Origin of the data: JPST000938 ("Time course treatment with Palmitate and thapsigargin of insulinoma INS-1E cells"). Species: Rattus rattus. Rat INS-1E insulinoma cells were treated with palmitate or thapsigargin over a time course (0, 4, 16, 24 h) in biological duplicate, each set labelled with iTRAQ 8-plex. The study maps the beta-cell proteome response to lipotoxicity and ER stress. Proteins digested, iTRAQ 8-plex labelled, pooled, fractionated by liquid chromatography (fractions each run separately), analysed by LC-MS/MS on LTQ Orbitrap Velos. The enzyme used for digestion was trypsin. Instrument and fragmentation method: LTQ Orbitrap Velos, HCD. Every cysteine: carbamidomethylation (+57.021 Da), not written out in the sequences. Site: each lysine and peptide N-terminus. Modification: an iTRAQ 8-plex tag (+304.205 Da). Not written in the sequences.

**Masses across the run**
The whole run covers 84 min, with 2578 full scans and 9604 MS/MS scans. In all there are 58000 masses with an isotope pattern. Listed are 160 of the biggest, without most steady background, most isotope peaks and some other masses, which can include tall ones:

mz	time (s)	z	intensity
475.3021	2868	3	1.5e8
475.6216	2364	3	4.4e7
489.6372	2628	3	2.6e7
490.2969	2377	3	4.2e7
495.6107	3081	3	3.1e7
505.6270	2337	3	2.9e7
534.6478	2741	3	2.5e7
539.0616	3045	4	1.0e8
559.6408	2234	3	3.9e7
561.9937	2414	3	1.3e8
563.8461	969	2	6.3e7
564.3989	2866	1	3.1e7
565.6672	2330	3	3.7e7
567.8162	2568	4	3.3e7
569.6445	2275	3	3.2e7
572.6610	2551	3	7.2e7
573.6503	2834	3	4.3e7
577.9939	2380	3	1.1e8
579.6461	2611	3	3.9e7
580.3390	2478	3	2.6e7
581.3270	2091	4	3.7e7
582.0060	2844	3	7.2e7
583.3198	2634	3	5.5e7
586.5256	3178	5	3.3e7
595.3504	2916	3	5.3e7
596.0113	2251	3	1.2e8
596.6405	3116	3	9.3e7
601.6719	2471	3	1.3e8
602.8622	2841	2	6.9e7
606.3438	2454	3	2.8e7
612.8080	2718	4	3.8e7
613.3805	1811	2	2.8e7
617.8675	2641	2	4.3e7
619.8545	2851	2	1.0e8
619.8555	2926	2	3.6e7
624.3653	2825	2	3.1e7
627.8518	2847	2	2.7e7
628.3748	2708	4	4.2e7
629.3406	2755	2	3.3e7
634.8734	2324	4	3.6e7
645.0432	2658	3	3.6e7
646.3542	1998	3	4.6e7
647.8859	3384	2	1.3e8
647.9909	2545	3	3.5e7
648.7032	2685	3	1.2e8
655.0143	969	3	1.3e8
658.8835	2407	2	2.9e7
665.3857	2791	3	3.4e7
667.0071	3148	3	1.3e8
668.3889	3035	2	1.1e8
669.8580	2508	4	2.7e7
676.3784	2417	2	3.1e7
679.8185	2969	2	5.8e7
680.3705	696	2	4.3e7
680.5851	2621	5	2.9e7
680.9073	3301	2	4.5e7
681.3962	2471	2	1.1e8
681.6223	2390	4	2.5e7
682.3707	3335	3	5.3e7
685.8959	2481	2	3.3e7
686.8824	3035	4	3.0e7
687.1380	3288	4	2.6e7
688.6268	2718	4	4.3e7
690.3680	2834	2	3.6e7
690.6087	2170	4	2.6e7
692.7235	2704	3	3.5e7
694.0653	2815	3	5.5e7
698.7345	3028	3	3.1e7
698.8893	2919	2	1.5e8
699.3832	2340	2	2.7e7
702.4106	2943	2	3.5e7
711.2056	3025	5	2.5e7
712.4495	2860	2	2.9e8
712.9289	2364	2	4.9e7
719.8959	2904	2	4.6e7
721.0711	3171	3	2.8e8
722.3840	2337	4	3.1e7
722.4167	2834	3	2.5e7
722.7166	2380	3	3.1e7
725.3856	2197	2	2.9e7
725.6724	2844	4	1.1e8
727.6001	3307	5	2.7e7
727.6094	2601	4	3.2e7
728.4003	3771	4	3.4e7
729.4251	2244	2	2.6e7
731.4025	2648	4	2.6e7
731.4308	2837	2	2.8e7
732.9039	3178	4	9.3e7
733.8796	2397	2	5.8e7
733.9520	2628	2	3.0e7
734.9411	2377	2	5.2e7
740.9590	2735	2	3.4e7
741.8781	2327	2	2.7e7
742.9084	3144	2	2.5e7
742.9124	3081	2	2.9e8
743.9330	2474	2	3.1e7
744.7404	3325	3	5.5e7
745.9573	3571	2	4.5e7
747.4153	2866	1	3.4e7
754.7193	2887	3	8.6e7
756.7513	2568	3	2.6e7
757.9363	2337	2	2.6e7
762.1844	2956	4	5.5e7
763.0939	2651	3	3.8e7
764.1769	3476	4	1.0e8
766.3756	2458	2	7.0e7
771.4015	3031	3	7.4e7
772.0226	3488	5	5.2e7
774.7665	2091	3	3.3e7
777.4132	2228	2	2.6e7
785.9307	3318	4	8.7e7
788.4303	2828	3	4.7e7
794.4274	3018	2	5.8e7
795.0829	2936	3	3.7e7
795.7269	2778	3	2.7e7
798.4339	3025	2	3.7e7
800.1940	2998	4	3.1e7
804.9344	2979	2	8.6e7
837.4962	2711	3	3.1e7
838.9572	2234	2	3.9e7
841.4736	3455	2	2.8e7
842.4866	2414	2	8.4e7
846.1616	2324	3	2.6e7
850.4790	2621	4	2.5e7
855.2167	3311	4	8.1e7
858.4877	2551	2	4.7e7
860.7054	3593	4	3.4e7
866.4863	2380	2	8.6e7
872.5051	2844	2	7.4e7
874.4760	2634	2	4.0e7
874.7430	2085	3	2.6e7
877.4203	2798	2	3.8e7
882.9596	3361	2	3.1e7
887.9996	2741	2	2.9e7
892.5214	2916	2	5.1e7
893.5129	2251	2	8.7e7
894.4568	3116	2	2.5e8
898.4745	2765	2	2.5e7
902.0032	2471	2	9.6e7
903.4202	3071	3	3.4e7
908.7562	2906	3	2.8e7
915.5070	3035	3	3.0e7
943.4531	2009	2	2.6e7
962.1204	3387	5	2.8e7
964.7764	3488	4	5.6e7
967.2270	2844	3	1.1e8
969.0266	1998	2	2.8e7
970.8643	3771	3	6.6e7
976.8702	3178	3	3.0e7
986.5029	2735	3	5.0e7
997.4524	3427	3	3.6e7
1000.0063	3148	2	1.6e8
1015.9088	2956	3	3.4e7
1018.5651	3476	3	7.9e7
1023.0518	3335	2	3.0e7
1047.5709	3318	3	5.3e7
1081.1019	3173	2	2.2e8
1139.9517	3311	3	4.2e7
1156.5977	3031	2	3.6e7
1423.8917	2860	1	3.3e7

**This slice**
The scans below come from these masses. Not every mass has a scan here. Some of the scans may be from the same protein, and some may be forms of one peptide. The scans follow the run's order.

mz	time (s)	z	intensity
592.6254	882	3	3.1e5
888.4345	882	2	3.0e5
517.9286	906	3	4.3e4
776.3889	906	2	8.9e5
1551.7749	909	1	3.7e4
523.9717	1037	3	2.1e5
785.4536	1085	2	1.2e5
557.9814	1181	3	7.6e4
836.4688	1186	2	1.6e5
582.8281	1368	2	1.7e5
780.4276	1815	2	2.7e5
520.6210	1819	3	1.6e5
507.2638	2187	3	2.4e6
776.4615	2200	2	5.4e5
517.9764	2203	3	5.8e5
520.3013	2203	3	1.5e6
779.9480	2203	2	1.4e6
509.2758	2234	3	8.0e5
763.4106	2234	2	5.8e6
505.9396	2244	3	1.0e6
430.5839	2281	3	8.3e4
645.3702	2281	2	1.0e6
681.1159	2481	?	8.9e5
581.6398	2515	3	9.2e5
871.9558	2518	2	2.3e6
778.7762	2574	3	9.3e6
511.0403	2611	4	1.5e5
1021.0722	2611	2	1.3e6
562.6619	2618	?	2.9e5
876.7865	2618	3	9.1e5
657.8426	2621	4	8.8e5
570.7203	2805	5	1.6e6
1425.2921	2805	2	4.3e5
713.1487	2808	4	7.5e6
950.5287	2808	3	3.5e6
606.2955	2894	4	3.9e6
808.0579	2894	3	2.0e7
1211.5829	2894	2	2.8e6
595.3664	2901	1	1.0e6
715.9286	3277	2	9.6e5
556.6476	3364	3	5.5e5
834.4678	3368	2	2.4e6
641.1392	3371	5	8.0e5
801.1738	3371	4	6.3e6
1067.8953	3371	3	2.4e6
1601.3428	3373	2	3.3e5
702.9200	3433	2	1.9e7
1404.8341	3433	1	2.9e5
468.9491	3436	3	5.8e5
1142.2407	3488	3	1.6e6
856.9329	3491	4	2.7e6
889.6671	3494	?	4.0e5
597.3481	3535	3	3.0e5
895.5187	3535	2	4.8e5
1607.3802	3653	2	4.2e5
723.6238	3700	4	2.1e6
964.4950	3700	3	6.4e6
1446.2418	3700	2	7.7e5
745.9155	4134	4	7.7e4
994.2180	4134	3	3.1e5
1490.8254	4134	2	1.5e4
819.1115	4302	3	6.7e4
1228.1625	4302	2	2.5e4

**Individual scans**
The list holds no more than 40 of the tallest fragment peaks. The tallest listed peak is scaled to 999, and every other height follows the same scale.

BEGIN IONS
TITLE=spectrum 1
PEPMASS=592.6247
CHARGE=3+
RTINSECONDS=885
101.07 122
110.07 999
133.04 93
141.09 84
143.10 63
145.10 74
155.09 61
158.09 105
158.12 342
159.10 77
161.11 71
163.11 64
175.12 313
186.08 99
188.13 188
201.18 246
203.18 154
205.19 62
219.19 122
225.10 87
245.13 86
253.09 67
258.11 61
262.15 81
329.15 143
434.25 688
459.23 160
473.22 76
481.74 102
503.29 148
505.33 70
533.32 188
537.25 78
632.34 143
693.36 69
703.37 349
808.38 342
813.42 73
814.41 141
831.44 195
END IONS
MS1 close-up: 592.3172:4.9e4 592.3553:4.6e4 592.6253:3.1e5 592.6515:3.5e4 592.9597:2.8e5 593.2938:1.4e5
Annotated peaks:
y1 +R: 175.12
y2 +S: 262.15
y4 +QL: 503.29
y5 +E: 632.34
y6 +A: 703.37
y7 +Q: 831.44
b1 +E: 434.25
b2 +V: 533.32
b3 +C: 693.36
b4 +D: 808.38
b5++ +H: 473.22
b6++ +Q: 537.25
y1-NH3: 158.09
y2-NH3: 245.13
y7-H2O: 813.42
y7-NH3: 814.41
a2: 505.33
internal DH-CO: 225.10
internal DH: 253.09
internal EQ: 258.11
internal QAE: 329.15
imm(Q): 101.07
imm(H): 110.07
imm(C(cam)): 133.04
Assignment: EVCDHQAEQLSR
Probability correct: 99%
Other candidates: n/a
Protein: Sperm antigen with calponin homology and coiled-coil domains 1 (Specc1, A0A0G2K5D7, Rattus norvegicus)

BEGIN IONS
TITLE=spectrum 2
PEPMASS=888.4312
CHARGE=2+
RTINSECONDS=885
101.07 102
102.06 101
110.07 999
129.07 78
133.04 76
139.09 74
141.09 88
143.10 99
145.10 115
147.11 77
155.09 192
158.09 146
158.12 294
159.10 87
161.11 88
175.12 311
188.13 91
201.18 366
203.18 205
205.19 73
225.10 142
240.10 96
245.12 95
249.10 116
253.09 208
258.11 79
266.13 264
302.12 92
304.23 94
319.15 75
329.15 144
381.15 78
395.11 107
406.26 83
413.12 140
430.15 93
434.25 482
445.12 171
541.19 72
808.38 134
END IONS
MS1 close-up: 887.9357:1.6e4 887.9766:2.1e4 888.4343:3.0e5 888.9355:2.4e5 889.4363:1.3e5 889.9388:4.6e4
The same neutral mass as scan 1, in a different charge state and at about the same time. The peaks in common include that scan's b1, b4 and y1.
Annotated peaks:
y1 +R: 175.12
b1 +E: 434.25
b4 +VCD: 808.38
y1-NH3: 158.09
y2-NH3: 245.12
a1: 406.26
internal QAE: 329.15
internal DHQ: 381.15
internal CDH: 413.12
internal CDHQ: 541.19
imm(Q): 101.07
imm(E): 102.06
imm(H): 110.07
imm(C(cam)): 133.04
Assignment: EVCDHQAEQLSR
Probability correct: 90%
Other candidates: n/a
Protein: Sperm antigen with calponin homology and coiled-coil domains 1 (Specc1, A0A0G2K5D7, Rattus norvegicus)

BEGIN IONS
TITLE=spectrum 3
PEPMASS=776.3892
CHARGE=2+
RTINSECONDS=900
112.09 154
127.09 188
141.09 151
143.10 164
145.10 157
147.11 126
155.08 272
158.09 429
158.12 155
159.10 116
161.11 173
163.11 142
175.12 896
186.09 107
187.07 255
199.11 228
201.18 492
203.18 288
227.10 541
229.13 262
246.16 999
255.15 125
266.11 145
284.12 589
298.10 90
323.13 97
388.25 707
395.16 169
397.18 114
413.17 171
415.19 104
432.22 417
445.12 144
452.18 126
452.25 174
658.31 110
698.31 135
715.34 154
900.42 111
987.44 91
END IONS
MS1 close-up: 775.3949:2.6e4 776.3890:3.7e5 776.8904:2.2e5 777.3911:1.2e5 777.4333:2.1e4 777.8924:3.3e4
Annotated peaks:
y1 +R: 175.12
y2 +A: 246.16
y4 +GE: 432.22
y6 +PE: 658.31
y7 +G: 715.34
y9 +GQ: 900.42
y10 +S: 987.44
b1 +M(+15.99): 452.25
y1-NH3: 158.09
y2-NH3: 229.13
y4-NH3: 415.19
y7-NH3: 698.31
internal GPE-H2O: 266.11
internal GPE: 284.12
internal PEGE: 413.17
imm(R-NH3): 112.09
Assignment: M(+15.99)LSGQGPEGEAR
Probability correct: 99%
Other candidates: n/a
Protein: Chromatin assembly factor 1 subunit B (Chaf1b, F7F971, Rattus norvegicus)

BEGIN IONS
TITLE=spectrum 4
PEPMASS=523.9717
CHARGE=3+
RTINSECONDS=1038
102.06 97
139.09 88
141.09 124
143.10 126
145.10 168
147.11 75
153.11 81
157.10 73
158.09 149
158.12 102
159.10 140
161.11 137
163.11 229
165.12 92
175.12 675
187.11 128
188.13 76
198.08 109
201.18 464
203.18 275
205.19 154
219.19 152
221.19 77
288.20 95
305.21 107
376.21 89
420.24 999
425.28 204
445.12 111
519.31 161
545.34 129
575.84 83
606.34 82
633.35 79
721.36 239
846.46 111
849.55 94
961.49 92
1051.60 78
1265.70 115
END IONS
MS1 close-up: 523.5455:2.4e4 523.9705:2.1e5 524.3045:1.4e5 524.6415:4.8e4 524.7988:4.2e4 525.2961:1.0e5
Annotated peaks:
y1 +R: 175.12
y2 +L: 288.20
y4 +EK: 849.55
y4++: 425.28
y6 +SD: 1051.60
y7++ +V: 575.84
b1 +D: 420.24
b2 +V: 519.31
b3 +S: 606.34
b4 +D: 721.36
y1-NH3: 158.09
b6-NH3++: 633.35
internal VS: 187.11
imm(E): 102.06
tag ion: 305.21
Assignment: DVSDEKLR
Probability correct: 99%
Other candidates: n/a
Protein: Citrate synthase, mitochondrial (Cs, Q8VHF5, Rattus norvegicus)

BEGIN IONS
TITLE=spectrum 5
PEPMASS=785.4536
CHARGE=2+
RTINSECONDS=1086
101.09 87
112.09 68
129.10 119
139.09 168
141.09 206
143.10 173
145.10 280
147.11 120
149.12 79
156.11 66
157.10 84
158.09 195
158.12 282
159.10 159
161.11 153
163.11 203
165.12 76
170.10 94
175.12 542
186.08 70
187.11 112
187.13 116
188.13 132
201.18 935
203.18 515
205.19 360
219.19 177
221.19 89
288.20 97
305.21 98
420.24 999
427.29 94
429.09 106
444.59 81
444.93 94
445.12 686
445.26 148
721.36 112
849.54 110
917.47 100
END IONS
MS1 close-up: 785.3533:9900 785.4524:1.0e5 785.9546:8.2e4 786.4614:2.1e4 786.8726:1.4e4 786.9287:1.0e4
The same neutral mass as scan 4, in a different charge state. The peaks in common include scan 4's b1, b4, y1, y2 and y4.
Annotated peaks:
y1 +R: 175.12
y2 +L: 288.20
y4 +EK: 849.54
b1 +D: 420.24
b4 +VSD: 721.36
y1-NH3: 158.09
imm(R-NH3): 112.09
tag ion: 305.21
Assignment: DVSDEKLR
Probability correct: 99%
Other candidates: n/a
Protein: Citrate synthase, mitochondrial (Cs, Q8VHF5, Rattus norvegicus)

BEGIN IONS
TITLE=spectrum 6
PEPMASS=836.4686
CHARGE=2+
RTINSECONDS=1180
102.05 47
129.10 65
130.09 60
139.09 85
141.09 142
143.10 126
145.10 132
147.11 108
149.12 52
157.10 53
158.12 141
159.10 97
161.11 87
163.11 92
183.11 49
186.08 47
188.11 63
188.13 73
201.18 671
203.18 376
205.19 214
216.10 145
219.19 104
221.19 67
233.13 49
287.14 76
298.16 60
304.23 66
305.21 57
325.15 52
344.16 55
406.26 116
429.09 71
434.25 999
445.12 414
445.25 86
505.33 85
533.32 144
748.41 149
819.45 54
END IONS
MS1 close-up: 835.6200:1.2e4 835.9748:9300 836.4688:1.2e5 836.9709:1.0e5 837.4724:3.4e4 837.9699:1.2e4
Annotated peaks:
b1 +E: 434.25
b2 +V: 533.32
b5 +TGG: 748.41
b6 +A: 819.45
a1: 406.26
a2: 505.33
internal TGG: 216.10
internal TGGA: 287.14
imm(E): 102.05
tag ion: 305.21
Assignment: EVTGGAVSSEK
Probability correct: 90%
Other candidates: n/a
Protein: Conserved oligomeric Golgi complex subunit 2 (Cog2, A6KJ08, Rattus norvegicus)

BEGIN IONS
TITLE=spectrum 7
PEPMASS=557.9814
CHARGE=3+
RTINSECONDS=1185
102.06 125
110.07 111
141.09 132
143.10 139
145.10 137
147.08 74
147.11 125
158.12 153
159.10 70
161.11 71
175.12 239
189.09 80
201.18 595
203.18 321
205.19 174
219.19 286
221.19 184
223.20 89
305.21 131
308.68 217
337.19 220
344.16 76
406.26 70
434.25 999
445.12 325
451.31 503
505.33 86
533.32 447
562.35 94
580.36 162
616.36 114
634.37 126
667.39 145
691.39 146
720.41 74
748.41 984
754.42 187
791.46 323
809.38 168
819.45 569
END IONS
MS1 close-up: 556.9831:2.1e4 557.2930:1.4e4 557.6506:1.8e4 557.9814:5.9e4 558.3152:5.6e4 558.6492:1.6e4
Same neutral mass as scan 6, at another charge and at about the same time. Shared peaks include that scan's b1, b2, b5 and b6.
Annotated peaks:
y1 +K: 451.31
y2 +E: 580.36
y3 +S: 667.39
y4 +S: 754.42
b1 +E: 434.25
b2 +V: 533.32
b3 +T: 634.37
b4 +G: 691.39
b5 +G: 748.41
b6 +A: 819.45
y2-H2O: 562.35
b3-H2O: 616.36
a1: 406.26
a2: 505.33
a5: 720.41
a6: 791.46
imm(E): 102.06
tag ion: 305.21
Assignment: EVTGGAVSSEK
Probability correct: 99%
Other candidates: n/a
Protein: Conserved oligomeric Golgi complex subunit 2 (Cog2, A6KJ08, Rattus norvegicus)

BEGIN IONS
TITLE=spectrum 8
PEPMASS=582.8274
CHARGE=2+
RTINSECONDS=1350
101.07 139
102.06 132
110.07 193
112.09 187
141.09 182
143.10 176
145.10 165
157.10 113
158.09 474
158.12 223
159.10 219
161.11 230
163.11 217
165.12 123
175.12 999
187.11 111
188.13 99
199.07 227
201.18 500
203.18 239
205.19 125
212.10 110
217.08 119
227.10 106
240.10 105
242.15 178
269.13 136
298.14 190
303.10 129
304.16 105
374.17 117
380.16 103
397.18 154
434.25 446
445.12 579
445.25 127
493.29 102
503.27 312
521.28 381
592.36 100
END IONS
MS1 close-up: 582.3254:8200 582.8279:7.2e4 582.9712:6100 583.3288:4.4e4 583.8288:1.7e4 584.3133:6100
Annotated peaks:
y1 +R: 175.12
y2 +E: 304.16
b1 +E: 434.25
b2 +S: 521.28
y1-NH3: 158.09
b2-H2O: 503.27
a2: 493.29
a3: 592.36
imm(Q): 101.07
imm(E): 102.06
imm(R-NH3): 112.09
Assignment: ESVIQER
Probability correct: 99%
Other candidates: n/a
Protein: Paternally-expressed gene 3 protein (Peg3, A0A8I5Y6D0, Rattus norvegicus)

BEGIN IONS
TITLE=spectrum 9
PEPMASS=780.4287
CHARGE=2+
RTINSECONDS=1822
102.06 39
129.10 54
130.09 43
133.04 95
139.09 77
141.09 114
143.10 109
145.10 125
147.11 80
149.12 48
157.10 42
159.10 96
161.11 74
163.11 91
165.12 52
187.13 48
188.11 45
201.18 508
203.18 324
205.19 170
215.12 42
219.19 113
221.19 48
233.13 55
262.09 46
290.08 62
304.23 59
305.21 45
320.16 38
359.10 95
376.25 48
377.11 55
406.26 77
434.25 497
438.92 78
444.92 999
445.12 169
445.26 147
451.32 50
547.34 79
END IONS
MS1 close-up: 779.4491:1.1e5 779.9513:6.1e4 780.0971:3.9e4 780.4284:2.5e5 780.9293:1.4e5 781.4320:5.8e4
Annotated peaks:
y1 +K: 451.32
b1 +E: 434.25
b2 +I: 547.34
a1: 406.26
imm(E): 102.06
imm(C(cam)): 133.04
tag ion: 305.21
Assignment: EICESVSK
Probability correct: 90%
Other candidates: n/a
Protein: Bq135360 (Saal1, Q7TP01, Rattus norvegicus)

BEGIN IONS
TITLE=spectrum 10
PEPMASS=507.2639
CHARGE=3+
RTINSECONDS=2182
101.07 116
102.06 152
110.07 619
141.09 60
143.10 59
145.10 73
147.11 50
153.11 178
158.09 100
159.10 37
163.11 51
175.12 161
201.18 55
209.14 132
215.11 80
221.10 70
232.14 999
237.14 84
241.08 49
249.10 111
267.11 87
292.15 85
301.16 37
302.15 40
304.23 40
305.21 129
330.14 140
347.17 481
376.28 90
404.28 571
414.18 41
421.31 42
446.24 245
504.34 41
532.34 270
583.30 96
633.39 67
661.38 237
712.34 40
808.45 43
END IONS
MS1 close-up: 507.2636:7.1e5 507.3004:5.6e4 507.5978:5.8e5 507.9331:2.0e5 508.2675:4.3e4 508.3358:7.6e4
Annotated peaks:
y1 +R: 175.12
y2 +G: 232.14
y3 +N(+0.98): 347.17
y4 +V: 446.24
y5 +H: 583.30
y5++: 292.15
y6 +E: 712.34
b1 +V: 404.28
b2 +Q: 532.34
b3 +E: 661.38
b4 +F: 808.45
y1-NH3: 158.09
y2-NH3: 215.11
y3-NH3: 330.14
a1: 376.28
a2: 504.34
a3: 633.39
internal HV-CO: 209.14
internal HV: 237.14
internal EH-H2O: 249.10
internal EH: 267.11
internal FEH: 414.18
imm(Q): 101.07
imm(E): 102.06
imm(H): 110.07
tag ion: 305.21
Assignment: VQEFEHVN(+0.98)GR
Probability correct: 99%
Other candidates: n/a
Protein: Chromodomain-helicase-DNA-binding protein 4 (Chd4, E9PU01, Rattus norvegicus)

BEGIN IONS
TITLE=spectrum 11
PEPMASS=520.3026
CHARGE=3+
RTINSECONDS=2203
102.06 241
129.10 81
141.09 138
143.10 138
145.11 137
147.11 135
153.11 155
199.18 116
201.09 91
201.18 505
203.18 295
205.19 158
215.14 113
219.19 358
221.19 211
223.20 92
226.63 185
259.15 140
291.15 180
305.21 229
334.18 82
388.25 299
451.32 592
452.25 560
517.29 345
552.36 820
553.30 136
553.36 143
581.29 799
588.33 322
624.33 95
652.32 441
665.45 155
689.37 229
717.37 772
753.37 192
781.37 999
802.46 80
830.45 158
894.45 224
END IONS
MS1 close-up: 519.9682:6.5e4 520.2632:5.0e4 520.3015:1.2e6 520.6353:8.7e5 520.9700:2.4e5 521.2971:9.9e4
Annotated peaks:
y1 +K: 451.32
y2 +T: 552.36
y3 +I: 665.45
b1 +M(+15.99): 452.25
b2 +E: 581.29
b3 +A: 652.32
b4 +E: 781.37
b5 +L: 894.45
b2-CH4SO: 517.29
b3-CH4SO: 588.33
b4-CH4SO: 717.37
b5-CH4SO: 830.45
a3: 624.33
a4: 753.37
internal EA: 201.09
internal IT: 215.14
imm(E): 102.06
tag ion: 305.21
Assignment: M(+15.99)EAELITK
Probability correct: 99%
Other candidates: n/a
Protein: Negative elongation factor complex member B (Nelfb, D4ACV0, Rattus norvegicus)

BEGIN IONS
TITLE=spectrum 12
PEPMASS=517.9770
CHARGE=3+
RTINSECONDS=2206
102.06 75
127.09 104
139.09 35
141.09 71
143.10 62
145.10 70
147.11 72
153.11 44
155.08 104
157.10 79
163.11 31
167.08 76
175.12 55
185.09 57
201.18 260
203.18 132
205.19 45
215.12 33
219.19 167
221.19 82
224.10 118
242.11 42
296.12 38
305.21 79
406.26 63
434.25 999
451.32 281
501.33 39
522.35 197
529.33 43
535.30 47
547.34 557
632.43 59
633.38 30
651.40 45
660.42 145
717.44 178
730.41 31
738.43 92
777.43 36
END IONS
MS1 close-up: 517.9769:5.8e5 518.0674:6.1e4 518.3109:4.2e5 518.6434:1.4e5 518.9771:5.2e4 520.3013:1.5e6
Annotated peaks:
y1 +K: 451.32
y2 +A: 522.35
y3 +E: 651.40
y4 +S: 738.43
b1 +E: 434.25
b2 +L: 547.34
b3 +L: 660.42
b4 +G: 717.44
y3-H2O: 633.38
b2-H2O: 529.33
a1: 406.26
a3: 632.43
internal GP-CO: 127.09
internal GP: 155.08
internal PS-CO: 157.10
internal PS-H2O: 167.08
internal PS: 185.09
internal GPS-H2O: 224.10
internal GPS: 242.11
imm(E): 102.06
tag ion: 305.21
Assignment: ELLGPSEAK
Probability correct: 99%
Other candidates: n/a
Protein: Kinesin-like protein KIF22 (Kif22, Q5I0E8, Rattus norvegicus)

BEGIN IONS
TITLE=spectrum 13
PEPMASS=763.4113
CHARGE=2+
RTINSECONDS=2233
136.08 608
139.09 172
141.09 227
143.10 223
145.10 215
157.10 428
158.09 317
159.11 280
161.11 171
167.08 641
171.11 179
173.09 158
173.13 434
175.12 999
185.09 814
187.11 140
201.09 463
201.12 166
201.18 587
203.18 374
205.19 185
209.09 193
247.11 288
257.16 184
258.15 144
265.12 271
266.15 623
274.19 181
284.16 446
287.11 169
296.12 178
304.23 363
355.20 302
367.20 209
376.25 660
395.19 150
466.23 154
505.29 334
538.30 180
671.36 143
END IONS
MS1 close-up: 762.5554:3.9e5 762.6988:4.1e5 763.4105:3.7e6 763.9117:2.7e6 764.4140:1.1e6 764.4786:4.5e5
Annotated peaks:
y1 +R: 175.12
y2 +V: 274.19
y4 +YT: 538.30
b1 +A: 376.25
b2 +E: 505.29
y1-NH3: 158.09
y2-NH3: 257.16
b4-H2O: 671.36
internal SVA: 258.15
internal PSV-H2O: 266.15
internal PSV: 284.16
internal PSVA: 355.20
imm(Y): 136.08
Assignment: AEPSVAEYTVR
Probability correct: 99%
Other candidates: n/a
Protein: DnaJ homolog subfamily C member 3 (Dnajc3, Q9R0T3, Rattus norvegicus)

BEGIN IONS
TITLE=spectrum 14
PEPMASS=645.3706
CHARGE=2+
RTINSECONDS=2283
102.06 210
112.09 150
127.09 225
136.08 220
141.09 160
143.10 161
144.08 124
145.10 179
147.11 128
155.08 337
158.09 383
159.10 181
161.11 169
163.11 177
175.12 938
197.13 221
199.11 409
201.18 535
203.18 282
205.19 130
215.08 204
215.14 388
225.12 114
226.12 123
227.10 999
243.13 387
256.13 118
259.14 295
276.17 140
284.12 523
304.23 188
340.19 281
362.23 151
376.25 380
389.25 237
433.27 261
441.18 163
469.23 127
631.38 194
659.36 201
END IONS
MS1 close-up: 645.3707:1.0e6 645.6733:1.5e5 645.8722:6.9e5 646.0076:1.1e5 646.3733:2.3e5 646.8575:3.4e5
Annotated peaks:
y1 +R: 175.12
y2 +T: 276.17
y3 +L: 389.25
y5 +LE: 631.38
b1 +A: 376.25
b2 +G: 433.27
b4 +PE: 659.36
y1-NH3: 158.09
y2-NH3: 259.14
internal GPE: 284.12
internal PEL: 340.19
internal PELE: 469.23
imm(E): 102.06
imm(R-NH3): 112.09
Assignment: AGPELELTR
Probability correct: 99%
Other candidates: n/a
Protein: Conserved oligomeric Golgi complex subunit 7 (Cog7, Q3T1G7, Rattus norvegicus)

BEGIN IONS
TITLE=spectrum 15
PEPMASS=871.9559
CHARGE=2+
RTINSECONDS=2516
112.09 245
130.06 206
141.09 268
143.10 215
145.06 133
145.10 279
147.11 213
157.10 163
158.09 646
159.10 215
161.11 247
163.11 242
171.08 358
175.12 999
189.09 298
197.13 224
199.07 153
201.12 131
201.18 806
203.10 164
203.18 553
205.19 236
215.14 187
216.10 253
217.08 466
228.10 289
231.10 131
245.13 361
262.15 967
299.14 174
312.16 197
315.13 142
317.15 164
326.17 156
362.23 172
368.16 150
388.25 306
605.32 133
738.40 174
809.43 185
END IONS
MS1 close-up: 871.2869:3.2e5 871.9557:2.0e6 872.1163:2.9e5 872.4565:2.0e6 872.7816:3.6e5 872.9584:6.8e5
Annotated peaks:
y1 +R: 175.12
y2 +S: 262.15
y5 +LTE: 605.32
b5: 738.40
b6 +A: 809.43
y1-NH3: 158.09
y2-NH3: 245.13
internal SGA: 216.10
internal TSGA: 317.15
imm(R-NH3): 112.09
Assignment: TSTSGAISELTESR
Probability correct: 90%
Other candidates: n/a
Protein: Sperm antigen with calponin homology and coiled-coil domains 1 (Specc1, A0A0G2K5D7, Rattus norvegicus)

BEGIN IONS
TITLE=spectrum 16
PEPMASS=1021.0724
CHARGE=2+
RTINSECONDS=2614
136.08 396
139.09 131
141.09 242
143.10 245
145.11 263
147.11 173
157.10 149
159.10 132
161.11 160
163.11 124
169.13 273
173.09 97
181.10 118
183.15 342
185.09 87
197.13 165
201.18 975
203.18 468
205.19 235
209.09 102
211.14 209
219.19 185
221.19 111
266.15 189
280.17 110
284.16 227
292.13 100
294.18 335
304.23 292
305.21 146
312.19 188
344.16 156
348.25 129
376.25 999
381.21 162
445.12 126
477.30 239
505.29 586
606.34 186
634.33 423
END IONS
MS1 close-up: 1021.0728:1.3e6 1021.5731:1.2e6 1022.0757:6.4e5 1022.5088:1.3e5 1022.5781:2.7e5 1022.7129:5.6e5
Annotated peaks:
y8++: 606.34
b1 +A: 376.25
b2 +E: 505.29
b3 +E: 634.33
a1: 348.25
a2: 477.30
internal PVS-H2O: 266.15
internal PVS: 284.16
internal PLT-H2O: 294.18
internal PLT: 312.19
internal PVSP: 381.21
imm(Y): 136.08
tag ion: 305.21
Assignment: AEEPVSPLTAYQK
Probability correct: 90%
Other candidates: n/a
Protein: Ankyrin-3 (Ank3, O70511, Rattus norvegicus)

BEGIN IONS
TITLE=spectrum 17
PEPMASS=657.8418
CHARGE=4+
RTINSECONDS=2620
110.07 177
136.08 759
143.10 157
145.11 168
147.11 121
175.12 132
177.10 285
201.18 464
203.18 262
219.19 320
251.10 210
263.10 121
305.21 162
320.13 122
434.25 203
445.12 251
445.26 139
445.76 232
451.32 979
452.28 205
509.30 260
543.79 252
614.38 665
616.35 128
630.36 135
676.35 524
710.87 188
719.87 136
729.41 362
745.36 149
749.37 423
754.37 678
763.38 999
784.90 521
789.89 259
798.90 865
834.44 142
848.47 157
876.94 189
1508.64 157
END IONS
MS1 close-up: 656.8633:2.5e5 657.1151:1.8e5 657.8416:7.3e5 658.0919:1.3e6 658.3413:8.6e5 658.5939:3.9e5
Annotated peaks:
y1 +K: 451.32
y2 +Y: 614.38
y3 +D: 729.41
b1 +F: 452.28
b2 +G: 509.30
b9++: 676.35
b10++ +S: 719.87
b11++ +S: 763.38
b12++ +A: 798.90
b14++ +VG: 876.94
y7-NH3++: 543.79
b10-H2O++: 710.87
b11-H2O++: 754.37
b12-H2O++: 789.89
internal FD: 263.10
internal GFD: 320.13
imm(Y): 136.08
tag ion: 305.21
Assignment: FGVQSERQDSSAVGFDYK
Probability correct: 99%
Other candidates: n/a
Protein: Src substrate cortactin (Cttn, D3ZGE6, Rattus norvegicus)

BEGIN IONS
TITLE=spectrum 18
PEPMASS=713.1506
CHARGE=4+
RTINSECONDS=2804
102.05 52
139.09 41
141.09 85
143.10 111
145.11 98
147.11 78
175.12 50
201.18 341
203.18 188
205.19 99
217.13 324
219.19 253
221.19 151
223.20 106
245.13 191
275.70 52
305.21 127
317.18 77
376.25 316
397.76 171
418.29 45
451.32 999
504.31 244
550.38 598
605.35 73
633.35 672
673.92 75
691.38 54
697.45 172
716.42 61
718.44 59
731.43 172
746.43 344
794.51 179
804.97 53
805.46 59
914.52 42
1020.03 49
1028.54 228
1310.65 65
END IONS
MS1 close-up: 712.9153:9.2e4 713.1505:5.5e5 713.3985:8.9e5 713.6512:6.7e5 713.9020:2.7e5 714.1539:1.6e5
Annotated peaks:
y1 +K: 451.32
y2 +V: 550.38
y2++: 275.70
y3 +F: 697.45
y4 +P: 794.51
y4++: 397.76
b1 +A: 376.25
b2 +Q: 504.31
b3 +E: 633.35
b4 +L: 746.43
b6 +PA: 914.52
b7++ +K: 673.92
b8++ +D: 731.43
b9++ +F: 804.97
b14++: 1028.54
b14-NH3++: 1020.03
a3: 605.35
a4: 718.44
internal PF-CO: 217.13
internal PF: 245.13
internal PAKD: 716.42
imm(E): 102.05
tag ion: 305.21
b9++ iso1: 805.46
Assignment: AQELPAKDFSGTSDPFVK
Probability correct: 99%
Other candidates: n/a
Protein: Synaptotagmin-7 (Syt7, Q62747, Rattus norvegicus)

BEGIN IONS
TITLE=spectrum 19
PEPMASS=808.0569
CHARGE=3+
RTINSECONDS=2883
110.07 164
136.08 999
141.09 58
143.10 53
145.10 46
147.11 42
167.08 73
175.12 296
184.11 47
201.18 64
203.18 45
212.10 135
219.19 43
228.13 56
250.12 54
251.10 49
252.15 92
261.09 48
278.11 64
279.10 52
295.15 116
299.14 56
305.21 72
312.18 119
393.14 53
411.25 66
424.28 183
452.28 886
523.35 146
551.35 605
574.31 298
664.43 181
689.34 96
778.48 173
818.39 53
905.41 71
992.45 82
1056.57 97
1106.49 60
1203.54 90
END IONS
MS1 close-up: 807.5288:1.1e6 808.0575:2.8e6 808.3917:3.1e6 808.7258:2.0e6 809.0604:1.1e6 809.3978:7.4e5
Annotated peaks:
y1 +R: 175.12
y2 +H: 312.18
y3 +V: 411.25
y4 +Y: 574.31
y5 +D: 689.34
y6 +E: 818.39
y7 +S: 905.41
y8 +S: 992.45
y9 +N: 1106.49
y10 +P: 1203.54
b1 +F: 452.28
b2 +V: 551.35
b3 +I: 664.43
b4 +N: 778.48
b6 +YD: 1056.57
y2-NH3: 295.15
a1: 424.28
a2: 523.35
internal PN-CO: 184.11
internal PN: 212.10
internal IN: 228.13
internal NY-CO: 250.12
internal YD-CO: 251.10
internal NY: 278.11
internal YD: 279.10
internal PNS: 299.14
internal NYD: 393.14
imm(H): 110.07
imm(Y): 136.08
tag ion: 305.21
Assignment: FVINYDYPNSSEDYVHR
Probability correct: 99%
Other candidates: n/a
Protein: RNA helicase (Ddx17, A6HSS3, Rattus norvegicus)

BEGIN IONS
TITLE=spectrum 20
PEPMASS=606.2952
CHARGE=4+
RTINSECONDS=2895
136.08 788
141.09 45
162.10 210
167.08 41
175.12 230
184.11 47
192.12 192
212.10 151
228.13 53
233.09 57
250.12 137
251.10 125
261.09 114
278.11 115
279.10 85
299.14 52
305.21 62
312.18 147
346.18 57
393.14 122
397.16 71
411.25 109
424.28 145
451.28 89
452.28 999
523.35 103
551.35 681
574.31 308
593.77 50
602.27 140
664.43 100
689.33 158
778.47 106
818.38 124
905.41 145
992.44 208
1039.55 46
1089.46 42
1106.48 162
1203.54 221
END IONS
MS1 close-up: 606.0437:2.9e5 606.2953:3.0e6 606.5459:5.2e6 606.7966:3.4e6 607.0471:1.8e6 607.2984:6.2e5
The same neutral mass as scan 19, in a different charge state and at about the same time. Recurring here: scan 19's y3, y4, y5, y6, y7, y8, y9 and y10.
Annotated peaks:
y1 +R: 175.12
y2 +H: 312.18
y3 +V: 411.25
y4 +Y: 574.31
y5 +D: 689.33
y6 +E: 818.38
y7 +S: 905.41
y8 +S: 992.44
y9 +N: 1106.48
y10 +P: 1203.54
y10++: 602.27
b1 +F: 452.28
b2 +V: 551.35
b3 +I: 664.43
b4 +N: 778.47
y9-NH3: 1089.46
y10-NH3++: 593.77
b6-NH3: 1039.55
a1: 424.28
a2: 523.35
internal PN-CO: 184.11
internal PN: 212.10
internal IN: 228.13
internal NY-CO: 250.12
internal YD-CO: 251.10
internal NY: 278.11
internal YD: 279.10
internal PNS: 299.14
internal NYD: 393.14
imm(Y): 136.08
tag ion: 305.21
Assignment: FVINYDYPNSSEDYVHR
Probability correct: 99%
Other candidates: n/a
Protein: RNA helicase (Ddx17, A6HSS3, Rattus norvegicus)

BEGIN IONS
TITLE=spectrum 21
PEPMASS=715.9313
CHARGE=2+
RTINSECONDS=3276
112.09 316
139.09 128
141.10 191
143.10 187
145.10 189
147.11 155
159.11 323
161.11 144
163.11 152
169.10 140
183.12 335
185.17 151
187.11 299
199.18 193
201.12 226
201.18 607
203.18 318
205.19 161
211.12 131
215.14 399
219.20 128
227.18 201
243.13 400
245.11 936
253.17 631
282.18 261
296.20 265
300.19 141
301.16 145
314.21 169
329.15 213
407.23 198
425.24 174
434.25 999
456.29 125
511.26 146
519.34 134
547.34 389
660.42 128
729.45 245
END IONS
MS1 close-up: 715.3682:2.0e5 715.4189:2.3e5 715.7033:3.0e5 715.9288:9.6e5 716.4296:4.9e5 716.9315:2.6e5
Annotated peaks:
y2 +PE: 245.11
b1 +E: 434.25
b2 +L: 547.34
b3 +L: 660.42
b4-H2O: 729.45
a2: 519.34
internal LSV-H2O: 282.18
internal LLS-H2O: 296.20
internal LSV: 300.19
internal LLS: 314.21
internal SVLR: 456.29
imm(R-NH3): 112.09
Assignment: ELLSVLRAPE
Probability correct: 90%
Other candidates: n/a
Protein: Polyamine-modulated factor 1 (Pmf1, D3ZEH8, Rattus norvegicus)

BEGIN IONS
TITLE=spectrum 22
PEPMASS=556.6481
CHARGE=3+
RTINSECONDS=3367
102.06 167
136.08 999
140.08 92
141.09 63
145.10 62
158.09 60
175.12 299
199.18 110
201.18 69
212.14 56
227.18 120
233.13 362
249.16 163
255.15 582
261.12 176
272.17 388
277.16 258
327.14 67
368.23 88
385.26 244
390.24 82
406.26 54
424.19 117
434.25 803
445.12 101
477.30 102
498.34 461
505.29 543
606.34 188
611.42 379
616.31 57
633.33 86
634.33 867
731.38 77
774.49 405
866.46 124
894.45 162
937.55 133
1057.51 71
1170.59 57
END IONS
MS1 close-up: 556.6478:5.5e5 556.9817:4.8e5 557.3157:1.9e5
Annotated peaks:
y1 +R: 175.12
y2 +P: 272.17
y3 +L: 385.26
y4 +L: 498.34
y5 +L: 611.42
y6 +Y: 774.49
y7 +Y: 937.55
b1 +E: 434.25
b2 +A: 505.29
b3 +E: 634.33
b4 +P: 731.38
b5 +Y: 894.45
b6 +Y: 1057.51
b7 +L: 1170.59
y1-NH3: 158.09
y2-NH3: 255.15
y3-NH3: 368.23
b3-H2O: 616.31
a1: 406.26
a2: 477.30
a3: 606.34
a5: 866.46
internal LL-CO: 199.18
internal LL: 227.18
internal PY-CO: 233.13
internal YL-CO: 249.16
internal PY: 261.12
internal YL: 277.16
internal YY: 327.14
internal YLL: 390.24
internal PYY: 424.19
imm(E): 102.06
imm(Y): 136.08
Assignment: EAEPYYLLLPR
Probability correct: 99%
Other candidates: n/a
Protein: Autophagy protein 5 (Atg5, Q3MQ06, Rattus norvegicus)

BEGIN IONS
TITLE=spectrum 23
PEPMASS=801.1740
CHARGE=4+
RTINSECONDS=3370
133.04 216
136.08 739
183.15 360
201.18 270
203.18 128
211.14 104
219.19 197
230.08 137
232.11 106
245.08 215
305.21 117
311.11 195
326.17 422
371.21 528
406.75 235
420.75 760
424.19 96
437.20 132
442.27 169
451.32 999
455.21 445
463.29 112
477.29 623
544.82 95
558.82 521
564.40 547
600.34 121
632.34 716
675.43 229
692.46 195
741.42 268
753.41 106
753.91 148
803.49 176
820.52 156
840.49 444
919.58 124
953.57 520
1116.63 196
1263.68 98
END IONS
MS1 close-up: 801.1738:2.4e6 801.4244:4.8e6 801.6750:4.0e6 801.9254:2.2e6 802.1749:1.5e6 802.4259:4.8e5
Annotated peaks:
y1 +K: 451.32
y2 +L: 564.40
y3 +Q: 692.46
y4 +Q: 820.52
y5 +V: 919.58
b1 +H: 442.27
b4 +GLE: 741.42
b4++: 371.21
b5 +V: 840.49
b5++: 420.75
b6 +I: 953.57
b6++: 477.29
b7 +Y: 1116.63
b7++: 558.82
b8++ +M(+15.99): 632.34
b10++ +IE: 753.41
y3-NH3: 675.43
y4-NH3: 803.49
internal PI-CO: 183.15
internal PI: 211.14
internal DE: 245.08
internal YM(+15.99): 311.11
internal PID: 326.17
internal IYM(+15.99): 424.19
internal EPID: 455.21
imm(C(cam)): 133.04
imm(Y): 136.08
tag ion: 305.21
b10++ iso1: 753.91
Assignment: HGLEVIYM(+15.99)IEPIDEYCVQQLK
Probability correct: 99%
Other candidates: n/a
Protein: Heat shock protein HSP 90-alpha (Hsp90aa1, P82995, Rattus norvegicus)

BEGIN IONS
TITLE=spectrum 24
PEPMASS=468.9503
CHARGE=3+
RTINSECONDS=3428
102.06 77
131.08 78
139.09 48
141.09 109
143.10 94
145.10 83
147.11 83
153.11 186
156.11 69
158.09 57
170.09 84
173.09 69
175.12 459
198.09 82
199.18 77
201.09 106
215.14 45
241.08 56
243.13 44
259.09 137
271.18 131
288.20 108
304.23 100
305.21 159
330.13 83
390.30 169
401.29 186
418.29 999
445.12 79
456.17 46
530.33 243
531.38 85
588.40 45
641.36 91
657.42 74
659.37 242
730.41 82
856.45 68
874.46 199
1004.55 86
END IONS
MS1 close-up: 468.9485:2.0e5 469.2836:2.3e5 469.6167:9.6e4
Annotated peaks:
y1 +R: 175.12
y2 +I: 288.20
y3 +L: 401.29
y4 +E: 530.33
y5 +E: 659.37
y6 +A: 730.41
y8 +GS: 874.46
b1 +L: 418.29
b2 +I: 531.38
b3 +G: 588.40
b7: 1004.55
y1-NH3: 158.09
y2-NH3: 271.18
y5-H2O: 641.36
y8-H2O: 856.45
b4-H2O: 657.42
a1: 390.30
internal AE-CO: 173.09
internal AE: 201.09
internal EL-CO: 215.14
internal EE-H2O: 241.08
internal EL: 243.13
internal EE: 259.09
internal AEE: 330.13
imm(E): 102.06
tag ion: 305.21
Assignment: LIGSAEELIR
Probability correct: 99%
Other candidates: n/a
Protein: DnaJ homolog subfamily C member 3 (Dnajc3, Q9R0T3, Rattus norvegicus)

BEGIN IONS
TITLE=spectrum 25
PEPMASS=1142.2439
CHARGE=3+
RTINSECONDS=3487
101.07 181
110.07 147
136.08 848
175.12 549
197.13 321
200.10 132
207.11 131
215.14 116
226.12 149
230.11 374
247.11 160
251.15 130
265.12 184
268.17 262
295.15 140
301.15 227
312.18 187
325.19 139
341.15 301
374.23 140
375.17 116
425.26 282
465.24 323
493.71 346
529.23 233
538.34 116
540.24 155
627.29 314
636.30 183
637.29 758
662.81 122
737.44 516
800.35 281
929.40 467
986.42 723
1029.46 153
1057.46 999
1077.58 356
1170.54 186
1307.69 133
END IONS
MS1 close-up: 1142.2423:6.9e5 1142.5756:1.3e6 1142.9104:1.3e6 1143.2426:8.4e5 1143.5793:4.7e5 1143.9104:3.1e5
Annotated peaks:
y1 +R: 175.12
y2 +H: 312.18
y3 +L: 425.26
y4 +I: 538.34
y6 +QA: 737.44
y9 +PQD: 1077.58
b1 +C: 465.24
b3 +GD: 637.29
b4 +Y: 800.35
b5 +E: 929.40
b6 +G: 986.42
b7 +A: 1057.46
b8 +L: 1170.54
y2-NH3: 295.15
a7: 1029.46
internal LT-H2O: 197.13
internal QA: 200.10
internal LT: 215.14
internal PQ: 226.12
internal TQ: 230.11
internal YT-H2O: 247.11
internal LH: 251.15
internal YT: 265.12
internal TQA: 301.15
internal PQD: 341.15
internal PQDQA: 540.24
imm(Q): 101.07
imm(H): 110.07
imm(Y): 136.08
Assignment: CGDYEGALTAYTQALSLGATPQDQAILHR
Probability correct: 90%
Other candidates: n/a
Protein: Protein unc-45 homolog A (Unc45a, Q32PZ3, Rattus norvegicus)

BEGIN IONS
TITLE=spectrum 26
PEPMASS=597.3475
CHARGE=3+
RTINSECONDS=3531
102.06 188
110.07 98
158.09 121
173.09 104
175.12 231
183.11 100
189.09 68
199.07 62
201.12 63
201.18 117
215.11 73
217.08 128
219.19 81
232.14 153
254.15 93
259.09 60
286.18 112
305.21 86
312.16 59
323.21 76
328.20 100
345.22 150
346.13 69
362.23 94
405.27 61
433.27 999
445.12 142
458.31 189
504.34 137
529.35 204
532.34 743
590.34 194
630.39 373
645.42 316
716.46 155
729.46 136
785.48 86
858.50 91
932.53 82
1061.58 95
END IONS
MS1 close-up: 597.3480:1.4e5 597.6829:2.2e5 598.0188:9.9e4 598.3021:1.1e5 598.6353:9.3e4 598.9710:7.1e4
Annotated peaks:
y1 +R: 175.12
y2 +G: 232.14
y3 +L: 345.22
y4 +L: 458.31
y5 +A: 529.35
y6 +T: 630.39
y7 +V: 729.46
y8 +E: 858.50
b1 +Q: 433.27
b2 +V: 532.34
b3 +L: 645.42
b4 +A: 716.46
b6 +SE: 932.53
b7 +E: 1061.58
y1-NH3: 158.09
y2-NH3: 215.11
y3-NH3: 328.20
b5-H2O: 785.48
a1: 405.27
a2: 504.34
internal TA: 173.09
internal VT-H2O: 183.11
internal SE-CO: 189.09
internal SE-H2O: 199.07
internal VT: 201.12
internal SE: 217.08
internal EE: 259.09
internal TAL: 286.18
internal SEE: 346.13
imm(E): 102.06
tag ion: 305.21
Assignment: QVLASEEVTALLGR
Probability correct: 99%
Other candidates: n/a
Protein: [histone H3]-trimethyl-L-lysine(4) demethylase (Kdm5c, A0ABK0LYB6, Rattus norvegicus)

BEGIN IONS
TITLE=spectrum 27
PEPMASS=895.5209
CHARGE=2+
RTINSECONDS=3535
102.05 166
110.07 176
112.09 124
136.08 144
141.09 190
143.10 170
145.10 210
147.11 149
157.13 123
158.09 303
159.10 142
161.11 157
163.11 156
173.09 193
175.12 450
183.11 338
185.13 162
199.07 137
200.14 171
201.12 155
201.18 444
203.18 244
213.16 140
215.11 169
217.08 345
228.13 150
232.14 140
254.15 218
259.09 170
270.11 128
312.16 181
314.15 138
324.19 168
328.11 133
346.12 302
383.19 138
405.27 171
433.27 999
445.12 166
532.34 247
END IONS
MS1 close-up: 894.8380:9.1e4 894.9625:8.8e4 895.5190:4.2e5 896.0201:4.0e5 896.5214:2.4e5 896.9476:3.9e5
The same neutral mass as scan 26, at another charge and at about the same time. Shared peaks include that scan's b1, b2, y1 and y2.
Annotated peaks:
y1 +R: 175.12
y2 +G: 232.14
b1 +Q: 433.27
b2 +V: 532.34
y1-NH3: 158.09
y2-NH3: 215.11
a1: 405.27
internal SEE-H2O: 328.11
internal SEE: 346.12
imm(E): 102.05
imm(R-NH3): 112.09
Assignment: QVLASEEVTALLGR
Probability correct: 90%
Other candidates: n/a
Protein: [histone H3]-trimethyl-L-lysine(4) demethylase (Kdm5c, A0ABK0LYB6, Rattus norvegicus)

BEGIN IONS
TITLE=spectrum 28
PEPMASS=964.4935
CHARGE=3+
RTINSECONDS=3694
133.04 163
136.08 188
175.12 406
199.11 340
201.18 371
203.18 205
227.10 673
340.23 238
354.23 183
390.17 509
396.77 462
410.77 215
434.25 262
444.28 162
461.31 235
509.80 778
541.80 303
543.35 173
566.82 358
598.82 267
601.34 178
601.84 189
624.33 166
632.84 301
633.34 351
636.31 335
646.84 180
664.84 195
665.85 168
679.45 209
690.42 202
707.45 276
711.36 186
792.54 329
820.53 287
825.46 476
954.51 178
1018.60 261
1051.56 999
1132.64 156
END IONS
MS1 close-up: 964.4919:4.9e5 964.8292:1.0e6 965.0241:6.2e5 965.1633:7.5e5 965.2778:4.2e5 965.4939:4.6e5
Annotated peaks:
y1 +R: 175.12
y6: 825.46
y7 +E: 954.51
y8 +P: 1051.56
b1 +R: 461.31
b3 +VF: 707.45
b3++: 354.23
b4 +I: 820.53
b4++: 410.77
b6++ +M(+15.99)D: 541.80
b7++ +N: 598.82
b2-NH3: 543.35
b3-NH3: 690.42
b6-CH4SO: 1018.60
b7-CH4SO: 1132.64
a3: 679.45
a4: 792.54
internal PEY: 390.17
imm(C(cam)): 133.04
imm(Y): 136.08
Assignment: RVFIM(+15.99)DNCEELIPEYLNFIR
Probability correct: 90%
Other candidates: n/a
Protein: Heat shock protein HSP 90-alpha (Hsp90aa1, P82995, Rattus norvegicus)

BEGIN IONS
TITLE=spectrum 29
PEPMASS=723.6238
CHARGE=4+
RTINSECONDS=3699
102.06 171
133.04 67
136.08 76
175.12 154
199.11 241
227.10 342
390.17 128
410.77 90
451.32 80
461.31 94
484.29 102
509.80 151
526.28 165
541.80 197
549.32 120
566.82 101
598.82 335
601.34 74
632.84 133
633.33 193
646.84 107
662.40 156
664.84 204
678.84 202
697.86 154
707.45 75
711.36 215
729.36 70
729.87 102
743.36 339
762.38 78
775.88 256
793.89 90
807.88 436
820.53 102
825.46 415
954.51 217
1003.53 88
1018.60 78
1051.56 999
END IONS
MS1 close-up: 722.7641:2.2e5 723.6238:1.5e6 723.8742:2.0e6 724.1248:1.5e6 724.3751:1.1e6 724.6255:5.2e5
The same neutral mass as scan 28, in a different charge state and at about the same time. Recurring here: that scan's b4, b4++, b6++, b7++, y1, y6, y7 and y8.
Annotated peaks:
y1 +R: 175.12
y4 +NFI: 549.32
y5 +L: 662.40
y6 +Y: 825.46
y7 +E: 954.51
y8 +P: 1051.56
y8++: 526.28
b1 +R: 461.31
b3 +VF: 707.45
b4 +I: 820.53
b4++: 410.77
b5++ +M(+15.99): 484.29
b6++ +D: 541.80
b7++ +N: 598.82
b8++ +C: 678.84
b9++ +E: 743.36
b10++ +E: 807.88
b6-CH4SO: 1018.60
internal PE-CO: 199.11
internal PE: 227.10
internal PEY: 390.17
imm(E): 102.06
imm(C(cam)): 133.04
imm(Y): 136.08
Assignment: RVFIM(+15.99)DNCEELIPEYLNFIR
Probability correct: 99%
Other candidates: n/a
Protein: Heat shock protein HSP 90-alpha (Hsp90aa1, P82995, Rattus norvegicus)

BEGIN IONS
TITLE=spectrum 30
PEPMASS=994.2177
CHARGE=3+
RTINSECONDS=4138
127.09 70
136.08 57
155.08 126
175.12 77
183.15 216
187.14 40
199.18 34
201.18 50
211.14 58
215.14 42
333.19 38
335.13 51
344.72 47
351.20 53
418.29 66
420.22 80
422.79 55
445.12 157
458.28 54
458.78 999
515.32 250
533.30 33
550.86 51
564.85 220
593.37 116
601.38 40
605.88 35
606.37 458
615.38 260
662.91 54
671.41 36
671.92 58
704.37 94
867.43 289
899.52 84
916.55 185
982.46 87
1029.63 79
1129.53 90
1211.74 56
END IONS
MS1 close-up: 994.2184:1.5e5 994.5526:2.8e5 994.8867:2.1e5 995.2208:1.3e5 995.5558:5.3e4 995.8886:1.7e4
Annotated peaks:
y1 +R: 175.12
y3 +GT: 333.19
y4 +S: 420.22
y5 +I: 533.30
y7 +GN: 704.37
y8 +Y: 867.43
y9 +D: 982.46
y10 +F: 1129.53
b1 +I: 418.29
b3++ +NR: 344.72
b5 +ID: 916.55
b5++: 458.78
b6 +I: 1029.63
b6++: 515.32
b7++ +V: 564.85
b8++ +T: 615.38
b9++ +L: 671.92
b3-NH3: 671.41
b5-NH3: 899.52
b8-H2O: 1211.74
b8-H2O++: 606.37
b9-H2O++: 662.91
internal GP-CO: 127.09
internal GP: 155.08
internal PI-CO: 183.15
internal TL-CO: 187.14
internal PI: 211.14
internal TL: 215.14
internal YGN: 335.13
imm(Y): 136.08
Assignment: INRIDIVTLLEGPIFDYGNISGTR
Probability correct: 99%
Other candidates: n/a
Protein: Ankyrin-3 (Ank3, O70511, Rattus norvegicus)

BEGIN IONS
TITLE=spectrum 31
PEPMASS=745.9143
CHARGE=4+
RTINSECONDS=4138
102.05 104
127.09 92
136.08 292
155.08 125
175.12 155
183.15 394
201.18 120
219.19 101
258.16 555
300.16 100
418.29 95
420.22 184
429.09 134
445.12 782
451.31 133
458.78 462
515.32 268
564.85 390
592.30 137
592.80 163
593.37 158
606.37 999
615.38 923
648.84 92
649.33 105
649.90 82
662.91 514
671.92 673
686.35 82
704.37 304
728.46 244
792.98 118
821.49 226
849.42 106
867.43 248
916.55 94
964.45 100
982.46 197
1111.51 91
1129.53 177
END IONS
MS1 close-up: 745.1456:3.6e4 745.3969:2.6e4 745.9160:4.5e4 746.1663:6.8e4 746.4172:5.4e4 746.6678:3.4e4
Same neutral mass as scan 30, in a different charge state and at about the same time. The peaks in common include scan 30's b8++, b9++, y1, y4, y7, y8, y9 and y10.
Annotated peaks:
y1 +R: 175.12
y4 +SGT: 420.22
y7 +GNI: 704.37
y8 +Y: 867.43
y9 +D: 982.46
y10 +F: 1129.53
b1 +I: 418.29
b5: 916.55
b5++: 458.78
b6++ +I: 515.32
b7++ +V: 564.85
b8++ +T: 615.38
b9++ +L: 671.92
b10++ +L: 728.46
b11++ +E: 792.98
b12++ +G: 821.49
y2-H2O: 258.16
y7-H2O: 686.35
y8-H2O: 849.42
y9-H2O: 964.45
y10-H2O: 1111.51
b8-H2O++: 606.37
b9-H2O++: 662.91
internal GP-CO: 127.09
internal GP: 155.08
internal LEG: 300.16
imm(E): 102.05
imm(Y): 136.08
Assignment: INRIDIVTLLEGPIFDYGNISGTR
Probability correct: 99%
Other candidates: n/a
Protein: Ankyrin-3 (Ank3, O70511, Rattus norvegicus)

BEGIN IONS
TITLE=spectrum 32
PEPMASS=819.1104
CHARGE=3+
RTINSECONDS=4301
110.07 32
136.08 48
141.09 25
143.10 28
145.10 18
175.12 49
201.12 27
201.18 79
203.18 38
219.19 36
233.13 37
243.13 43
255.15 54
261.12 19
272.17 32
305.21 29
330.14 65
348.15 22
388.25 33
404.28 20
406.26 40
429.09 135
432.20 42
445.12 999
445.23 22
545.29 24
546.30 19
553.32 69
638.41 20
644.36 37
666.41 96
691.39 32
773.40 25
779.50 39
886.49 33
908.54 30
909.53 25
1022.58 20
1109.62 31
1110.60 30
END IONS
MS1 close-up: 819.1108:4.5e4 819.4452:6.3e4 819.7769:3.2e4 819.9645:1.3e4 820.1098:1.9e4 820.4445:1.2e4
Annotated peaks:
y1 +R: 175.12
y2 +P: 272.17
y3 +C: 432.20
y4 +L: 545.29
y5 +V: 644.36
y6 +E: 773.40
y7 +L: 886.49
b1 +T: 406.26
b2 +F: 553.32
b3 +L: 666.41
b4 +L: 779.50
b5 +E: 908.54
b6 +N: 1022.58
b7 +S: 1109.62
y2-NH3: 255.15
a3: 638.41
internal SPY-H2O: 330.14
internal SPY: 348.15
imm(Y): 136.08
tag ion: 305.21
b7 iso1: 1110.60
Assignment: TFLLENSPYSLLEVLCPR
Probability correct: 99%
Other candidates: n/a
Protein: a variant or close relative of [histone H3]-trimethyl-L-lysine(4) demethylase (Kdm5c, A0ABK0LYB6, Rattus norvegicus)

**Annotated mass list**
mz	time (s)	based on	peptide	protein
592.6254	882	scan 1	EVCDHQAEQLSR	Specc1
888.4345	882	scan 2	EVCDHQAEQLSR	Specc1
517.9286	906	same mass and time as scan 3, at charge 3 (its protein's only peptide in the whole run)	M(+15.99)LSGQGPEGEAR	Chaf1b (rests on one peptide)
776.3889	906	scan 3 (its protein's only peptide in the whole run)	M(+15.99)LSGQGPEGEAR	Chaf1b (rests on one peptide)
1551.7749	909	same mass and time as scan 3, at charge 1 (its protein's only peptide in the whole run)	M(+15.99)LSGQGPEGEAR	Chaf1b (rests on one peptide)
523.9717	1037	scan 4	DVSDEKLR	Cs
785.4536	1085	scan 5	DVSDEKLR	Cs
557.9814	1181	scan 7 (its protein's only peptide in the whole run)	EVTGGAVSSEK	Cog2 (rests on one peptide)
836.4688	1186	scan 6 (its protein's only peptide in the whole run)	EVTGGAVSSEK	Cog2 (rests on one peptide)
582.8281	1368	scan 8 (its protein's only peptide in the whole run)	ESVIQER	Peg3 (rests on one peptide)
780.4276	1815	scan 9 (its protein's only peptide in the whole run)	EICESVSK	Saal1 (rests on one peptide)
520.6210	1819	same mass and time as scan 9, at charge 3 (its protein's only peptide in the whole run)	EICESVSK	Saal1 (rests on one peptide)
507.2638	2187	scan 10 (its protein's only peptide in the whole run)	VQEFEHVN(+0.98)GR	Chd4 (rests on one peptide)
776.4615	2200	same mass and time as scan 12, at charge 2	ELLGPSEAK	Kif22
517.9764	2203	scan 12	ELLGPSEAK	Kif22
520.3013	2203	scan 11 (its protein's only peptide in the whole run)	M(+15.99)EAELITK	Nelfb (rests on one peptide)
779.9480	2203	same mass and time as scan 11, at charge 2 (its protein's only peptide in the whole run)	M(+15.99)EAELITK	Nelfb (rests on one peptide)
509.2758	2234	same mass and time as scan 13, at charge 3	AEPSVAEYTVR	Dnajc3
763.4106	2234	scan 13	AEPSVAEYTVR	Dnajc3
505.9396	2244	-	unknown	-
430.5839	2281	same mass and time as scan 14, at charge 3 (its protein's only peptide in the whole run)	AGPELELTR	Cog7 (rests on one peptide)
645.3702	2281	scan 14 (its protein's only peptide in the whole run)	AGPELELTR	Cog7 (rests on one peptide)
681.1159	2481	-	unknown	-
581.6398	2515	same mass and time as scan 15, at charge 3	TSTSGAISELTESR	Specc1
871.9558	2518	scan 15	TSTSGAISELTESR	Specc1
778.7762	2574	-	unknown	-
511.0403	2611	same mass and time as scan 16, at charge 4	AEEPVSPLTAYQK	Ank3
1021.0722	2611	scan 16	AEEPVSPLTAYQK	Ank3
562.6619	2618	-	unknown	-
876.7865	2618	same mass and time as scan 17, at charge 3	FGVQSERQDSSAVGFDYK	Cttn
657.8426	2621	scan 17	FGVQSERQDSSAVGFDYK	Cttn
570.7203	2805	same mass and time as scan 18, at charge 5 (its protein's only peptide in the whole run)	AQELPAKDFSGTSDPFVK	Syt7 (rests on one peptide)
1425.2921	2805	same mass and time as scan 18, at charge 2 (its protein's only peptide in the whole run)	AQELPAKDFSGTSDPFVK	Syt7 (rests on one peptide)
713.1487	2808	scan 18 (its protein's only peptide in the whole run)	AQELPAKDFSGTSDPFVK	Syt7 (rests on one peptide)
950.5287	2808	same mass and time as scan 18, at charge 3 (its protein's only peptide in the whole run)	AQELPAKDFSGTSDPFVK	Syt7 (rests on one peptide)
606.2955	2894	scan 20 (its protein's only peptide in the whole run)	FVINYDYPNSSEDYVHR	Ddx17 (rests on one peptide)
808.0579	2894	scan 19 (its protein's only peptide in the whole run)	FVINYDYPNSSEDYVHR	Ddx17 (rests on one peptide)
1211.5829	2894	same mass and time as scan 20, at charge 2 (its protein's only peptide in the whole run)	FVINYDYPNSSEDYVHR	Ddx17 (rests on one peptide)
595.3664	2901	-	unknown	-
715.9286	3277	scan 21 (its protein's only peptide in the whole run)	ELLSVLRAPE	Pmf1 (rests on one peptide)
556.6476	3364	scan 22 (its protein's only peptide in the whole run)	EAEPYYLLLPR	Atg5 (rests on one peptide)
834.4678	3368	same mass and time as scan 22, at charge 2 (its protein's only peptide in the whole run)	EAEPYYLLLPR	Atg5 (rests on one peptide)
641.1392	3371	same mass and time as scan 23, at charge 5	HGLEVIYM(+15.99)IEPIDEYCVQQLK	Hsp90aa1
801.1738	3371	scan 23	HGLEVIYM(+15.99)IEPIDEYCVQQLK	Hsp90aa1
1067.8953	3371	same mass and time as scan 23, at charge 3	HGLEVIYM(+15.99)IEPIDEYCVQQLK	Hsp90aa1
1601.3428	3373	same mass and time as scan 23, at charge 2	HGLEVIYM(+15.99)IEPIDEYCVQQLK	Hsp90aa1
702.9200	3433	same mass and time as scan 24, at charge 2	LIGSAEELIR	Dnajc3
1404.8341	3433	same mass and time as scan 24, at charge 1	LIGSAEELIR	Dnajc3
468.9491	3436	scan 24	LIGSAEELIR	Dnajc3
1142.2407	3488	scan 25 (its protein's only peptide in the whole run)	CGDYEGALTAYTQALSLGATPQDQAILHR	Unc45a (rests on one peptide)
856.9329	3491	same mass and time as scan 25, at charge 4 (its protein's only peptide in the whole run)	CGDYEGALTAYTQALSLGATPQDQAILHR	Unc45a (rests on one peptide)
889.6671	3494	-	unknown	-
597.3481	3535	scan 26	QVLASEEVTALLGR	Kdm5c
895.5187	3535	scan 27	QVLASEEVTALLGR	Kdm5c
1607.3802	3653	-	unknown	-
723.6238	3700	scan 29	RVFIM(+15.99)DNCEELIPEYLNFIR	Hsp90aa1
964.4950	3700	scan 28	RVFIM(+15.99)DNCEELIPEYLNFIR	Hsp90aa1
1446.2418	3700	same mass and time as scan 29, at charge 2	RVFIM(+15.99)DNCEELIPEYLNFIR	Hsp90aa1
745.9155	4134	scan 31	INRIDIVTLLEGPIFDYGNISGTR	Ank3
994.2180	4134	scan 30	INRIDIVTLLEGPIFDYGNISGTR	Ank3
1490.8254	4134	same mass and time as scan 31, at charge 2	INRIDIVTLLEGPIFDYGNISGTR	Ank3
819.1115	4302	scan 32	TFLLENSPYSLLEVLCPR	a variant or close relative of Kdm5c
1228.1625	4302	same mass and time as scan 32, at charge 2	TFLLENSPYSLLEVLCPR	a variant or close relative of Kdm5c

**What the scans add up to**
- Scans 1, 2 and 15: 2 peptides of Sperm antigen with calponin homology and coiled-coil domains 1 (Specc1, A0A0G2K5D7, Rattus norvegicus). These scans cover residues 75-88 and 631-642 of its 1058 residues.
- Scans 13 and 24: 2 peptides of DnaJ homolog subfamily C member 3 (Dnajc3, Q9R0T3, Rattus norvegicus). These scans cover residues 271-280 and 297-307 of its 504 residues.
- Scans 16, 30 and 31: 2 peptides of Ankyrin-3 (Ank3, O70511, Rattus norvegicus). These scans cover residues 2407-2430 and 2539-2551 of its 2622 residues.
- Scans 23, 28 and 29: 2 peptides of Heat shock protein HSP 90-alpha (Hsp90aa1, P82995, Rattus norvegicus). These scans cover residues 368-387 and 515-535 of its 733 residues.
- Scans 26, 27 and 32: 2 peptides of [histone H3]-trimethyl-L-lysine(4) demethylase (Kdm5c, A0ABK0LYB6, Rattus norvegicus) or of its close relatives.